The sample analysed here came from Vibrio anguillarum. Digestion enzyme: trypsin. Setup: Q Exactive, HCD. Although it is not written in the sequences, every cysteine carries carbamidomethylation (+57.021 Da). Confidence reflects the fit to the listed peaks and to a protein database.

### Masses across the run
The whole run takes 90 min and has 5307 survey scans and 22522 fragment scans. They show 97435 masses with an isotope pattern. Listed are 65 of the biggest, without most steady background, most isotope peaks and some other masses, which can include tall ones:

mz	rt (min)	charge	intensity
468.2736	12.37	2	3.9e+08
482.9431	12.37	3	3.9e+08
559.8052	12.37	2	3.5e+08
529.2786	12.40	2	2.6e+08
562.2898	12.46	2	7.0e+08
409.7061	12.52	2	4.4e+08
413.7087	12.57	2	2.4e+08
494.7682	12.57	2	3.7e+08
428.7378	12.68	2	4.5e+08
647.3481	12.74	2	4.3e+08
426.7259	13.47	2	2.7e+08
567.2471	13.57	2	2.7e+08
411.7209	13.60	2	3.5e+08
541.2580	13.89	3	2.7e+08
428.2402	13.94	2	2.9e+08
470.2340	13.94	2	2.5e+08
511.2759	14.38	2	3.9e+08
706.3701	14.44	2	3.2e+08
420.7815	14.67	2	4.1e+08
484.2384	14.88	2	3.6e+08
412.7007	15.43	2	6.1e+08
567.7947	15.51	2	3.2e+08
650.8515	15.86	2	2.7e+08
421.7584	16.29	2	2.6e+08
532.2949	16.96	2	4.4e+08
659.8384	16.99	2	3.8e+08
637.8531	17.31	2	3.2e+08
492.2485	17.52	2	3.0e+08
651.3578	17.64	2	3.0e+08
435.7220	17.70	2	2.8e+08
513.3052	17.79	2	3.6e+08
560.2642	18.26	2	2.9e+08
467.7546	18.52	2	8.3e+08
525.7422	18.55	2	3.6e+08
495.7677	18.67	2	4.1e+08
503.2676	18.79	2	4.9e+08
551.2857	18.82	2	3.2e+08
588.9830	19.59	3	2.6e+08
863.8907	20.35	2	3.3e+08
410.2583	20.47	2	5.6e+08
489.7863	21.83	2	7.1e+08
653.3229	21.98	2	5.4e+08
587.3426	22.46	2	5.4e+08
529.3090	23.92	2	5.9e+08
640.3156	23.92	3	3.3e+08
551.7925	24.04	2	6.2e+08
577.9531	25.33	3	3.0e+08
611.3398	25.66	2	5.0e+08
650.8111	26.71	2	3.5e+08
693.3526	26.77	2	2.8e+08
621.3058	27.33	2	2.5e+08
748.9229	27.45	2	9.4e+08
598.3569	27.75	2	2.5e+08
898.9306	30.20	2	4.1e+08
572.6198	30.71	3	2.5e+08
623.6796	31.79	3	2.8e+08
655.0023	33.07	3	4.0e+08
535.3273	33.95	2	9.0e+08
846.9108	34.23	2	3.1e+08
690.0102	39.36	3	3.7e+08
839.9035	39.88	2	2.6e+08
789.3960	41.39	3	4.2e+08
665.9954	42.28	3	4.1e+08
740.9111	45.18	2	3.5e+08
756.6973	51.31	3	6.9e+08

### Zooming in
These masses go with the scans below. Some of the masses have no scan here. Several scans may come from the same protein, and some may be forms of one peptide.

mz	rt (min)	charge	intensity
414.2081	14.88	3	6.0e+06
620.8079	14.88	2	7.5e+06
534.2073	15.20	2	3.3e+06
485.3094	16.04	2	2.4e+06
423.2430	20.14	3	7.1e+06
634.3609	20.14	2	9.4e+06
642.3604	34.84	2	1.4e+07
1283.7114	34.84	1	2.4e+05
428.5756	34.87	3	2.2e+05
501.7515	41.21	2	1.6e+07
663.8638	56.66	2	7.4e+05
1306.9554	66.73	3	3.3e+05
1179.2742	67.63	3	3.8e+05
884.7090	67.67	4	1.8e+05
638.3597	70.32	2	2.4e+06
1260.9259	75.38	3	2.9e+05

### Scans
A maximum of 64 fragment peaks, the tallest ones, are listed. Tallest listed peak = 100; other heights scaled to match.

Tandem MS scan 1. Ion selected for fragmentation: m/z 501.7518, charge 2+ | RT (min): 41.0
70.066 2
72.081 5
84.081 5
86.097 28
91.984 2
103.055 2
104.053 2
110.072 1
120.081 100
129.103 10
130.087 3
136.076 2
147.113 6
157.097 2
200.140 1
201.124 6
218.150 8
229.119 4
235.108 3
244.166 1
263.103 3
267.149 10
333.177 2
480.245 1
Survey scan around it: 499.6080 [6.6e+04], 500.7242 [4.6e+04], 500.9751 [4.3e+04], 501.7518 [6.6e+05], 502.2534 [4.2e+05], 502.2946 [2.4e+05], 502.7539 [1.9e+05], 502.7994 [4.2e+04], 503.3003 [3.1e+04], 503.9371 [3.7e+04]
Peak annotations: 147.113 [y1 +K], 218.150 [y2 +A], 333.177 [y3 +D], 480.245 [y4 +F], 129.103 [y1-H2O], 130.087 [y1-NH3], 200.140 [y2-H2O], 201.124 [y2-NH3], 267.149 [a2], 229.119 [DI internal], 235.108 [FD-CO internal], 263.103 [FD internal], 84.081 [imm. K-NH3], 86.097 [imm. L/I], 120.081 [imm. F]
Peptide: FFDIFDAK (firm, 98%)
Protein: oligopeptidase A (EAY07_17180, A0AAW4B094)

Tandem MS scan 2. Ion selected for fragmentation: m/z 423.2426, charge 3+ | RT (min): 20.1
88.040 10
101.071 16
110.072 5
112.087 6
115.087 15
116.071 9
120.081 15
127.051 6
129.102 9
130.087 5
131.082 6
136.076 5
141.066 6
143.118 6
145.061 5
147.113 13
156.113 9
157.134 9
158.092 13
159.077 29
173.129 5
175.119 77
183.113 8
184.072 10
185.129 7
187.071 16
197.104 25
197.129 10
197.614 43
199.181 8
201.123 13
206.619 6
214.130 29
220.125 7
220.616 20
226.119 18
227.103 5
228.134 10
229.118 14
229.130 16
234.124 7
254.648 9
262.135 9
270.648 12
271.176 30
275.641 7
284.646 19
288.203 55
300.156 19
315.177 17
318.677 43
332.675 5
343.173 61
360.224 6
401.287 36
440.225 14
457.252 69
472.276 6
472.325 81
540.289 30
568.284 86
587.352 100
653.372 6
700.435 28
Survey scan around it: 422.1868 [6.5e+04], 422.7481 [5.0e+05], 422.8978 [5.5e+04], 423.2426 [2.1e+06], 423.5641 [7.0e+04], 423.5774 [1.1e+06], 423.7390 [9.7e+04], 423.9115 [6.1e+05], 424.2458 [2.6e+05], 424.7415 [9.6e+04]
Peak annotations: 175.119 [y1 +R], 288.203 [y2 +L], 401.287 [y3 +L], 472.325 [y4 +A], 587.352 [y5 +D], 700.435 [y6 +I], 214.130 [b2 +GR], 343.173 [b3 +E], 440.225 [b4 +P], 220.616 [b4^2+], 568.284 [b5 +Q], 284.646 [b5^2+], 158.092 [y1-NH3], 271.176 [y2-NH3], 197.104 [b2-NH3], 275.641 [b5-H2O^2+], 332.675 [b6-NH3^2+], 315.177 [a3], 540.289 [a5], 157.134 [AL-CO internal], 159.077 [DA-CO internal], 185.129 [AL internal], 187.071 [DA internal], 201.123 [ID-CO internal], 226.119 [PQ internal], 227.103 [EP internal], 229.118 [ID internal], 300.156 [IDA internal], 88.040 [imm. D], 101.071 [imm. Q], 112.087 [imm. R-NH3]
Peptide: GREPQIDALLR (firm, 99%)
Protein: oligopeptidase A (EAY07_17180, A0AAW4B094)

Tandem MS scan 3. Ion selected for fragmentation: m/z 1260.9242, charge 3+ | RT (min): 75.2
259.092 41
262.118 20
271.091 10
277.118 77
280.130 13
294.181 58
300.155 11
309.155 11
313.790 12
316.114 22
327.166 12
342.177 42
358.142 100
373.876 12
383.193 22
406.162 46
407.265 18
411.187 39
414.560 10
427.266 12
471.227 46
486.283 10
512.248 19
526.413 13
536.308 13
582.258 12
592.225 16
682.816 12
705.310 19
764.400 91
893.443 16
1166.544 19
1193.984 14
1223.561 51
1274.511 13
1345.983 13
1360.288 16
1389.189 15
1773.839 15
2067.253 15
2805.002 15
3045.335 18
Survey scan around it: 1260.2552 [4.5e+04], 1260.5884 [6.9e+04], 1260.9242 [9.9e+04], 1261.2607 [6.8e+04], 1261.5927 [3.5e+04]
Peak annotations: 294.181 [y2 +FK], 407.265 [y3 +L], 536.308 [y4 +E], 764.400 [y6 +PM], 893.443 [y7 +E], 1166.544 [y10 +GSE], 1223.561 [y11 +G], 277.118 [b2 +FE], 406.162 [b3 +E], 592.225 [b5 +EG], 705.310 [b6 +I], 259.092 [EE internal], 262.118 [FN internal], 300.155 [EGI internal], 309.155 [PQT-H2O internal], 316.114 [EEG internal], 327.166 [PQT internal], 342.177 [LNN internal], 358.142 [EPM internal], 471.227 [PMEL internal], 512.248 [PQTGQ internal]
Peptide: FEEEGIFNPQTGQSFLNNILEM(+15.99)GGSEEPMELFK isolated at M+3 (good, 85%); something unlisted (speculative, 15%)
Protein: oligopeptidase A (EAY07_17180, A0AAW4B094)

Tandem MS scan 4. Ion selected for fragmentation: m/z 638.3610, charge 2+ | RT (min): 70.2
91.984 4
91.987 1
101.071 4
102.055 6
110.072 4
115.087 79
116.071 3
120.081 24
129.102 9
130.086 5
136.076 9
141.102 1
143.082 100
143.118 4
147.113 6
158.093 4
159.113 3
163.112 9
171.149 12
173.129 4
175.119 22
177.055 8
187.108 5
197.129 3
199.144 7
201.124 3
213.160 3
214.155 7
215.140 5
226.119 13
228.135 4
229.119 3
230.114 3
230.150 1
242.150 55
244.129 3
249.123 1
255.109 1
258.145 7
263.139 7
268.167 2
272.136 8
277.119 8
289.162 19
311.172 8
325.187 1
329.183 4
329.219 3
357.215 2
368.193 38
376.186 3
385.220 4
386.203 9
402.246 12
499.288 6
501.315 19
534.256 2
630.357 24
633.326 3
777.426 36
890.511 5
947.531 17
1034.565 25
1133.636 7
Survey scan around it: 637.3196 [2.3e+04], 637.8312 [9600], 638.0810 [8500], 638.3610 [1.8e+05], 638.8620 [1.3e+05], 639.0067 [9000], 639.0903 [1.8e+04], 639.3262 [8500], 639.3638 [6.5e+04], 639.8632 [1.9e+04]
Peak annotations: 175.119 [y1 +R], 289.162 [y2 +N], 402.246 [y3 +L], 501.315 [y4 +V], 630.357 [y5 +E], 777.426 [y6 +F], 890.511 [y7 +L], 947.531 [y8 +G], 1034.565 [y9 +S], 1133.636 [y10 +V], 143.082 [b1 +(+43.01)-V], 242.150 [b2 +V], 329.183 [b3 +S], 386.203 [b4 +G], 499.288 [b5 +L], 158.093 [y1-NH3], 272.136 [y2-NH3], 385.220 [y3-NH3], 311.172 [b3-H2O], 368.193 [b4-H2O], 115.087 [a1], 214.155 [a2], 159.113 [VS-CO internal], 187.108 [VS internal], 201.124 [EV-CO internal], 213.160 [VL internal], 226.119 [VSG-H2O internal], 228.135 [LN internal], 229.119 [EV internal], 244.129 [VSG internal], 249.123 [FE-CO internal], 258.145 [SGL internal], 277.119 [FE internal], 357.215 [VSGL internal], 376.186 [FEV internal], 102.055 [imm. E], 120.081 [imm. F]
Peptide: (+43.01)-VVSGLFEVLNR (good, 90%)
Protein: oligopeptidase A (EAY07_17180, A0AAW4B094)

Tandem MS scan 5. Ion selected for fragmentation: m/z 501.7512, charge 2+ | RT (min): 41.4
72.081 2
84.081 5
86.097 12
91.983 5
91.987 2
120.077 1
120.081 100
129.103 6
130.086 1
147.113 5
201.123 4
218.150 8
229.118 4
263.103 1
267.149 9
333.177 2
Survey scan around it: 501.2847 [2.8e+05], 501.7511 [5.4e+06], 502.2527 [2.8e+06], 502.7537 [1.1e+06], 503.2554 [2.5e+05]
The same precursor as scan 1 and at about the same time. The peaks in common include that scan's y1, y2 and y3.
Peak annotations: 147.113 [y1 +K], 218.150 [y2 +A], 333.177 [y3 +D], 129.103 [y1-H2O], 130.086 [y1-NH3], 201.123 [y2-NH3], 267.149 [a2], 229.118 [DI internal], 263.103 [FD internal], 84.081 [imm. K-NH3], 86.097 [imm. L/I], 120.081 [imm. F]
Peptide: FFDIFDAK (good, 90%)
Protein: oligopeptidase A (EAY07_17180, A0AAW4B094)

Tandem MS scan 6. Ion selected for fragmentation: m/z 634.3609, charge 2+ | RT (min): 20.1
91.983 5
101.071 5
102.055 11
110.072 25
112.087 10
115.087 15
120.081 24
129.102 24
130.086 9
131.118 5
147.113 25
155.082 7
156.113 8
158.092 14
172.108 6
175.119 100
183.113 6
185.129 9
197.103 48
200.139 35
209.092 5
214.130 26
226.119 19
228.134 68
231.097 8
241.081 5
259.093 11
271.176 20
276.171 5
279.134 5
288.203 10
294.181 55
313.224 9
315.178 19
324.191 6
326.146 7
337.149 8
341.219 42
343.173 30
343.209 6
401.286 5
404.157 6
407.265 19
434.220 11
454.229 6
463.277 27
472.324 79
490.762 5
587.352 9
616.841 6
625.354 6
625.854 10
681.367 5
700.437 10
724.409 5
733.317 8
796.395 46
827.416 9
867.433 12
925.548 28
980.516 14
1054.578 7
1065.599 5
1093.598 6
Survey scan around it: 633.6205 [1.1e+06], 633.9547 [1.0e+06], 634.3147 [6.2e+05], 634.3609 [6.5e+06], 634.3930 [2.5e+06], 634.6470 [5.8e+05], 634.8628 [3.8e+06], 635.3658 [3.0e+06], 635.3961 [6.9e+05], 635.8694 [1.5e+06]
The same neutral mass as scan 2, at another charge and at about the same time. Recurring here: scan 2's b2, b3, y1, y2, y3, y4, y5 and y6.
Peak annotations: 175.119 [y1 +R], 288.203 [y2 +L], 401.286 [y3 +L], 472.324 [y4 +A], 587.352 [y5 +D], 294.181 [y5^2+], 700.437 [y6 +I], 925.548 [y8 +PQ], 463.277 [y8^2+], 214.130 [b2 +GR], 343.173 [b3 +E], 681.367 [b6 +PQI], 796.395 [b7 +D], 867.433 [b8 +A], 434.220 [b8^2+], 980.516 [b9 +L], 490.762 [b9^2+], 1093.598 [b10 +L], 158.092 [y1-NH3], 271.176 [y2-NH3], 197.103 [b2-NH3], 326.146 [b3-NH3], 315.178 [a3], 1065.599 [a10], 625.354 [p-H2O^2+], 185.129 [AL internal], 226.119 [PQ internal], 454.229 [PQID internal], 101.071 [imm. Q], 102.055 [imm. E], 112.087 [imm. R-NH3]
Peptide: GREPQIDALLR (firm, 99%)
Protein: oligopeptidase A (EAY07_17180, A0AAW4B094)

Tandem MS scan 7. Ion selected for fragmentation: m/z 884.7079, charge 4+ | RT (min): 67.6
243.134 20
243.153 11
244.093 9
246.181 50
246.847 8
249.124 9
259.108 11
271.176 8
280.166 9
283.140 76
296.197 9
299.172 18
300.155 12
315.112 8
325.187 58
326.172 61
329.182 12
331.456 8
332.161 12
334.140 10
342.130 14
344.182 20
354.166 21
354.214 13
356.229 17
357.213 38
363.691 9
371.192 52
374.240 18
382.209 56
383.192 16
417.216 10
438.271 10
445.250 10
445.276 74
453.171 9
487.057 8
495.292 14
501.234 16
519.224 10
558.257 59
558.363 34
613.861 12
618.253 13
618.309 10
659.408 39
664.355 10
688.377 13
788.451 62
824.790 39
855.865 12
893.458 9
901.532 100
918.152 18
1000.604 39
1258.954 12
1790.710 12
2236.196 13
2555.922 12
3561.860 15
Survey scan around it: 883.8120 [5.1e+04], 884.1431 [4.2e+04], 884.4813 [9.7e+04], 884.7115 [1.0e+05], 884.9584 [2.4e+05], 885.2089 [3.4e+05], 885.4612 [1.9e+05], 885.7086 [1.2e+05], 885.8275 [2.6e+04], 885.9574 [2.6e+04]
Peak annotations: 246.181 [y2 +VK], 374.240 [y3 +Q], 445.276 [y4 +A], 558.363 [y5 +L], 659.408 [y6 +T], 788.451 [y7 +E], 901.532 [y8 +L], 1000.604 [y9 +V], 371.192 [b3 +QLE], 356.229 [y3-H2O], 357.213 [y3-NH3], 354.166 [b3-NH3], 501.234 [b4-NH3], 558.257 [b5-NH3], 243.134 [LE internal], 249.124 [FT internal], 283.140 [GPQ internal], 299.172 [AQV internal], 325.187 [PQV internal], 326.172 [PEV internal], 334.140 [EFG internal], 342.130 [DPE internal], 344.182 [LET internal], 382.209 [VGPQ internal], 383.192 [PEVG internal], 438.271 [PQVL internal]
Peptide: QLEFGLFDFTLHTTYDPEVGPQVLETLAQVK (good, 90%)
Protein: oligopeptidase A (EAY07_17180, A0AAW4B094)

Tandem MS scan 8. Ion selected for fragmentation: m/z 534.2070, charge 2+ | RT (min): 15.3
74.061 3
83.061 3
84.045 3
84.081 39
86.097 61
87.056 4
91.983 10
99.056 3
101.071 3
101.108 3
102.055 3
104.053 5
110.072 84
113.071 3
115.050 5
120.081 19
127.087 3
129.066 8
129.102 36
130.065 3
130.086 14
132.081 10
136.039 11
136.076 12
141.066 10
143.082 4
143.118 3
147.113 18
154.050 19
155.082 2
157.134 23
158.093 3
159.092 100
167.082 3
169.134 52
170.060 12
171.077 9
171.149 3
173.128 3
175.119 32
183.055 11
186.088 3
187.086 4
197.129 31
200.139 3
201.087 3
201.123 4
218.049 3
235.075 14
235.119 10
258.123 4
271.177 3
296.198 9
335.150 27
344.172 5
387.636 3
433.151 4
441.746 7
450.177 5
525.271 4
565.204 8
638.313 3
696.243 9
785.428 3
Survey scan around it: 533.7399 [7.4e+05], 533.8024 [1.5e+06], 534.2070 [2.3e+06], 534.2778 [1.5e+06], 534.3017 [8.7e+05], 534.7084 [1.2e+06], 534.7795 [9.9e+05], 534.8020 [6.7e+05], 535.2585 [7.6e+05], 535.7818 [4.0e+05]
Peak annotations: 175.119 [y1 +R], 335.150 [y2 +C], 450.177 [y3 +D], 565.204 [y4 +D], 696.243 [y5 +M], 115.050 [b2 +GG], 186.088 [b3 +A], 433.151 [y3-NH3], 87.056 [a2], 158.093 [a3], 104.053 [imm. M], 159.092 [imm. W]
Peptide: GGAWMDDCR (firm, 99%)
Protein: oligopeptidase A (EAY07_17180, A0AAW4B094)

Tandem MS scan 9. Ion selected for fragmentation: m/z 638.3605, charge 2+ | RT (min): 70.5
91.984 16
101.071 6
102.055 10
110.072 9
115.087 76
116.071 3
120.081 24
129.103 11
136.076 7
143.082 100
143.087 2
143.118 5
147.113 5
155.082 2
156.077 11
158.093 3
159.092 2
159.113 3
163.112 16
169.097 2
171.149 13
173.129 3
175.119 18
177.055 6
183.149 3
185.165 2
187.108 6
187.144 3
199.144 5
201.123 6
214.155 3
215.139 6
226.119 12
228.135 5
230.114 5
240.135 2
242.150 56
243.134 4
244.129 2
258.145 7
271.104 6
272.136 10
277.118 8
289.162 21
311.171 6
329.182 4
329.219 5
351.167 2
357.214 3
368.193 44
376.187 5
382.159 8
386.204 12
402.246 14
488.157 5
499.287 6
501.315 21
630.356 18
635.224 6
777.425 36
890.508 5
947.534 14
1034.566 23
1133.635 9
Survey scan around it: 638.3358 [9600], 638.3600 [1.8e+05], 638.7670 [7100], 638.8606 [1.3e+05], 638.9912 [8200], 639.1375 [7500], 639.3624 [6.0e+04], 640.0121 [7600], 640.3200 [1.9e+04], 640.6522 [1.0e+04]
The same precursor as scan 4 and at about the same time. Recurring here: scan 4's y3, y4, y5, y6, y7, y8, y9 and y10.
Peak annotations: 175.119 [y1 +R], 289.162 [y2 +N], 402.246 [y3 +L], 501.315 [y4 +V], 630.356 [y5 +E], 777.425 [y6 +F], 890.508 [y7 +L], 947.534 [y8 +G], 1034.566 [y9 +S], 1133.635 [y10 +V], 143.082 [b1 +(+43.01)-V], 242.150 [b2 +V], 329.182 [b3 +S], 386.204 [b4 +G], 499.287 [b5 +L], 158.093 [y1-NH3], 272.136 [y2-NH3], 311.171 [b3-H2O], 368.193 [b4-H2O], 115.087 [a1], 214.155 [a2], 159.113 [VS-CO internal], 169.097 [VS-H2O internal], 187.108 [VS internal], 226.119 [VSG-H2O internal], 228.135 [LN internal], 240.135 [SGL-H2O internal], 244.129 [VSG internal], 258.145 [SGL internal], 277.118 [FE internal], 357.214 [VSGL internal], 376.187 [FEV internal], 102.055 [imm. E], 120.081 [imm. F]
Peptide: (+43.01)-VVSGLFEVLNR (good, 90%)
Protein: oligopeptidase A (EAY07_17180, A0AAW4B094)

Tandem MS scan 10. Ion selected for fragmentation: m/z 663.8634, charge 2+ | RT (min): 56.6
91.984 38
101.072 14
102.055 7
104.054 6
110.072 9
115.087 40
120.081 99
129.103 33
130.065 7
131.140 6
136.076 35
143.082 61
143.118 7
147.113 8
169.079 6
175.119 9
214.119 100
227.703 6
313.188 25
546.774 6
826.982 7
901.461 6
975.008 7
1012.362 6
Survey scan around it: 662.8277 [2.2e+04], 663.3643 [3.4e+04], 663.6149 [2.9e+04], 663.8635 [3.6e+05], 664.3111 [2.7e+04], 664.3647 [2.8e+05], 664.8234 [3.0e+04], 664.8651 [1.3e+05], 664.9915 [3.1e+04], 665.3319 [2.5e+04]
Peak annotations: 175.119 [y1 +R], 901.461 [y7], 143.082 [b1 +(+43.01)-V], 214.119 [b2 +A], 313.188 [b3 +V], 115.087 [a1], 102.055 [imm. E]
Peptide: (+43.01)-VAVLPSLEWNR (good, 85%); something unlisted (speculative, 15%)
Protein: oligopeptidase A (EAY07_17180, A0AAW4B094)

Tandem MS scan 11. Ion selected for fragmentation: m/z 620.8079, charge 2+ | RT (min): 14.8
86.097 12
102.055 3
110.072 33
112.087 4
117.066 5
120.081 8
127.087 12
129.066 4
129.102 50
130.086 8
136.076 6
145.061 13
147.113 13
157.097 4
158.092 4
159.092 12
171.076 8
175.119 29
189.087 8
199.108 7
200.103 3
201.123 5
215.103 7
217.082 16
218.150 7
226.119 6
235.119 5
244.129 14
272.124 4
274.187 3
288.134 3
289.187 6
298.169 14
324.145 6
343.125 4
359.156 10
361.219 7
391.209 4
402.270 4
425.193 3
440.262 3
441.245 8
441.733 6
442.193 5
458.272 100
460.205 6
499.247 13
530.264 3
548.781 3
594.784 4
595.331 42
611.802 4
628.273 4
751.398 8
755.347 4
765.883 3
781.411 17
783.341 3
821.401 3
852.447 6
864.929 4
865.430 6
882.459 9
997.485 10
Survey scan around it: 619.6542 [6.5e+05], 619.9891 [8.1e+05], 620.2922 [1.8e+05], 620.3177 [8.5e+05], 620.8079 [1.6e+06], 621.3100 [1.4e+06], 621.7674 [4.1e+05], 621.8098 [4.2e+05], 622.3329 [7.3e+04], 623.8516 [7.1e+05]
Peak annotations: 175.119 [y1 +R], 274.187 [y2 +V], 361.219 [y3 +S], 458.272 [y4 +P], 595.331 [y5 +H], 298.169 [y5^2+], 781.411 [y6 +W], 391.209 [y6^2+], 882.459 [y7 +T], 441.733 [y7^2+], 997.485 [y8 +D], 499.247 [y8^2+], 548.781 [y9^2+ +V], 145.061 [b2 +SG], 244.129 [b3 +V], 359.156 [b4 +D], 460.205 [b5 +T], 783.341 [b7 +WH], 158.092 [y1-NH3], 440.262 [y4-H2O], 441.245 [y4-NH3], 865.430 [y7-NH3], 226.119 [b3-H2O], 442.193 [b5-H2O], 628.273 [b6-H2O], 117.066 [a2], 755.347 [a7], 611.802 [p-H2O^2+], 129.102 [GV-CO internal], 157.097 [GV internal], 189.087 [DT-CO internal], 215.103 [VD internal], 217.082 [DT internal], 235.119 [HP internal], 272.124 [GVD internal], 288.134 [TW internal], 324.145 [WH internal], 425.193 [TWH internal], 110.072 [imm. H], 112.087 [imm. R-NH3], 159.092 [imm. W]
Peptide: SGVDTWHPSVR (firm, 99%)
Protein: oligopeptidase A (EAY07_17180, A0AAW4B094)

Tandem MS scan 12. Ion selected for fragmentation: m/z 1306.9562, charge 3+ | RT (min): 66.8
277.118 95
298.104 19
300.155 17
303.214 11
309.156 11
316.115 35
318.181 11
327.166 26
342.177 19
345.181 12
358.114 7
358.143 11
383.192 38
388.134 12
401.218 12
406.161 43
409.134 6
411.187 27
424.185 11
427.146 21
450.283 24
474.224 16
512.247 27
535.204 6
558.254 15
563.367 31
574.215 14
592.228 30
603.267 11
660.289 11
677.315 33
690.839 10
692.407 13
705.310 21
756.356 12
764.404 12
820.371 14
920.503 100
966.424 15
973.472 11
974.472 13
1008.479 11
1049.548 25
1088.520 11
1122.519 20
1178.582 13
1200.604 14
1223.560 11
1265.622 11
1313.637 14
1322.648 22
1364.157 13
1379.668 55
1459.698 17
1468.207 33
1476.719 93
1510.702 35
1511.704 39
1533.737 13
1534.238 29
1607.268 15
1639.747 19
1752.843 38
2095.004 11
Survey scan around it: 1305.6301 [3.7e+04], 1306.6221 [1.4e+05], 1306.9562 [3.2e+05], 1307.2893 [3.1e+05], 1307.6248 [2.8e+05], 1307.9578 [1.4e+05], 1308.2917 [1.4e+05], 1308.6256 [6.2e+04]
Peak annotations: 303.214 [y2 +KR], 450.283 [y3 +F], 563.367 [y4 +L], 692.407 [y5 +E], 920.503 [y7 +PM], 1049.548 [y8 +E], 1178.582 [y9 +E], 1265.622 [y10 +S], 1322.648 [y11 +G], 1379.668 [y12 +G], 1510.702 [y13 +M], 1639.747 [y14 +E], 820.371 [y14^2+], 1752.843 [y15 +L], 1313.637 [y23^2+], 1364.157 [y24^2+ +T], 1476.719 [y26^2+ +PQ], 1533.737 [y27^2+ +N], 1607.268 [y28^2+ +F], 277.118 [b2 +FE], 406.161 [b3 +E], 535.204 [b4 +E], 592.228 [b5 +G], 705.310 [b6 +I], 966.424 [b8 +FN], 1468.207 [y26-NH3^2+], 574.215 [b5-H2O], 677.315 [a6], 298.104 [EEG-H2O internal], 300.155 [EGI internal], 309.156 [PQT-H2O internal], 316.115 [EEG internal], 318.181 [GIF internal], 327.166 [PQT internal], 342.177 [LNN internal], 358.143 [EPM internal], 388.134 [EEE internal], 512.247 [PQTGQ internal], 1511.704 [y13 isotope], 1534.238 [y27^2+ isotope]
Peptide: FEEEGIFNPQTGQSFLNNILEMGGSEEPMELFKR isolated at M+1 (firm, 99%)
Protein: oligopeptidase A (EAY07_17180, A0AAW4B094)

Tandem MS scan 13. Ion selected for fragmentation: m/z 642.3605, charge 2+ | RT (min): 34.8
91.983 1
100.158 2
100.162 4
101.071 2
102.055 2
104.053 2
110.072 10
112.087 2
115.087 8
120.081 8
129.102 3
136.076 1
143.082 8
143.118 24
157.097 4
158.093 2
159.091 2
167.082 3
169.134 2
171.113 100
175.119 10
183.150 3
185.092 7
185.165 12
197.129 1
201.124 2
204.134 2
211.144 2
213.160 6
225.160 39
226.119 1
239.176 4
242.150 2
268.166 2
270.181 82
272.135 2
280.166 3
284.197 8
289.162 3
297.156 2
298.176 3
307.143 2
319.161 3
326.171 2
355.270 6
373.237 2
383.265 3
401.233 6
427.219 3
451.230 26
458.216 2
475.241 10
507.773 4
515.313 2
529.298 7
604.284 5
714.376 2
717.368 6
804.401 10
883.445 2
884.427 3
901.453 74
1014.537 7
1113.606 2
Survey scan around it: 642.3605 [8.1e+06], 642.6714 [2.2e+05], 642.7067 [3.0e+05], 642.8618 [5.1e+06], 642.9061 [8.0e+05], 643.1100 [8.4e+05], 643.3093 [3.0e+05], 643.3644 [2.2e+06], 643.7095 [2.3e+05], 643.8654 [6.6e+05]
Relative to scan 10, this peptide measures about 43.01 Da lighter. Recurring here: scan 10's y1 and y7. Moved by the same mass: scan 10's b2 to 171.113, b3 to 270.181.
Peak annotations: 175.119 [y1 +R], 289.162 [y2 +N], 475.241 [y3 +W], 604.284 [y4 +E], 717.368 [y5 +L], 804.401 [y6 +S], 901.453 [y7 +P], 451.230 [y7^2+], 1014.537 [y8 +L], 507.773 [y8^2+], 1113.606 [y9 +V], 171.113 [b2 +VA], 270.181 [b3 +V], 383.265 [b4 +L], 158.093 [y1-NH3], 272.135 [y2-NH3], 458.216 [y3-NH3], 883.445 [y7-H2O], 884.427 [y7-NH3], 143.118 [a2], 355.270 [a4], 157.097 [PS-CO internal], 167.082 [PS-H2O internal], 183.150 [LP-CO internal], 185.092 [PS internal], 185.165 [VL-CO internal], 201.124 [SL internal], 211.144 [LP internal], 213.160 [VL internal], 280.166 [LPS-H2O internal], 284.197 [AVL internal], 298.176 [LPS internal], 427.219 [PSLE internal], 102.055 [imm. E], 112.087 [imm. R-NH3], 159.091 [imm. W]
Peptide: VAVLPSLEWNR (firm, 99%)
Protein: oligopeptidase A (EAY07_17180, A0AAW4B094)

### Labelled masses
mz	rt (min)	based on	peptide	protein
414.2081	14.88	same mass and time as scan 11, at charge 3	SGVDTWHPSVR	oligopeptidase A (A0AAW4B094)
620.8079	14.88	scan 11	SGVDTWHPSVR	oligopeptidase A (A0AAW4B094)
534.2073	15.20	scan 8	GGAWMDDCR	oligopeptidase A (A0AAW4B094)
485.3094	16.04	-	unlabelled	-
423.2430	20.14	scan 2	GREPQIDALLR	oligopeptidase A (A0AAW4B094)
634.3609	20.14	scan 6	GREPQIDALLR	oligopeptidase A (A0AAW4B094)
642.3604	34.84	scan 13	VAVLPSLEWNR	oligopeptidase A (A0AAW4B094)
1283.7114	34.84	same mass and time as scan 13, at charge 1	VAVLPSLEWNR	oligopeptidase A (A0AAW4B094)
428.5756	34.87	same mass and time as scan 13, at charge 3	VAVLPSLEWNR	oligopeptidase A (A0AAW4B094)
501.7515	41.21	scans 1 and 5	FFDIFDAK	oligopeptidase A (A0AAW4B094)
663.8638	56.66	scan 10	(+43.01)-VAVLPSLEWNR	oligopeptidase A (A0AAW4B094)
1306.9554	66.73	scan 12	FEEEGIFNPQTGQSFLNNILEMGGSEEPMELFKR isolated at M+1	oligopeptidase A (A0AAW4B094)
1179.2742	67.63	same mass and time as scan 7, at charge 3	QLEFGLFDFTLHTTYDPEVGPQVLETLAQVK	oligopeptidase A (A0AAW4B094)
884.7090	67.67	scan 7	QLEFGLFDFTLHTTYDPEVGPQVLETLAQVK	oligopeptidase A (A0AAW4B094)
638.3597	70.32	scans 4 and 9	(+43.01)-VVSGLFEVLNR	oligopeptidase A (A0AAW4B094)
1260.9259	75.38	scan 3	FEEEGIFNPQTGQSFLNNILEM(+15.99)GGSEEPMELFK isolated at M+3	oligopeptidase A (A0AAW4B094)

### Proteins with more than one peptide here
- Scans 1, 2, 3, 4, 5, 6, 7, 8, 9, 10, 11, 12 and 13: 9 peptides of oligopeptidase A (EAY07_17180, A0AAW4B094). These scans cover residues 362-372, 382-400, 419-427, 551-581, 584-594, 628-661 and 664-674 of its 680 residues.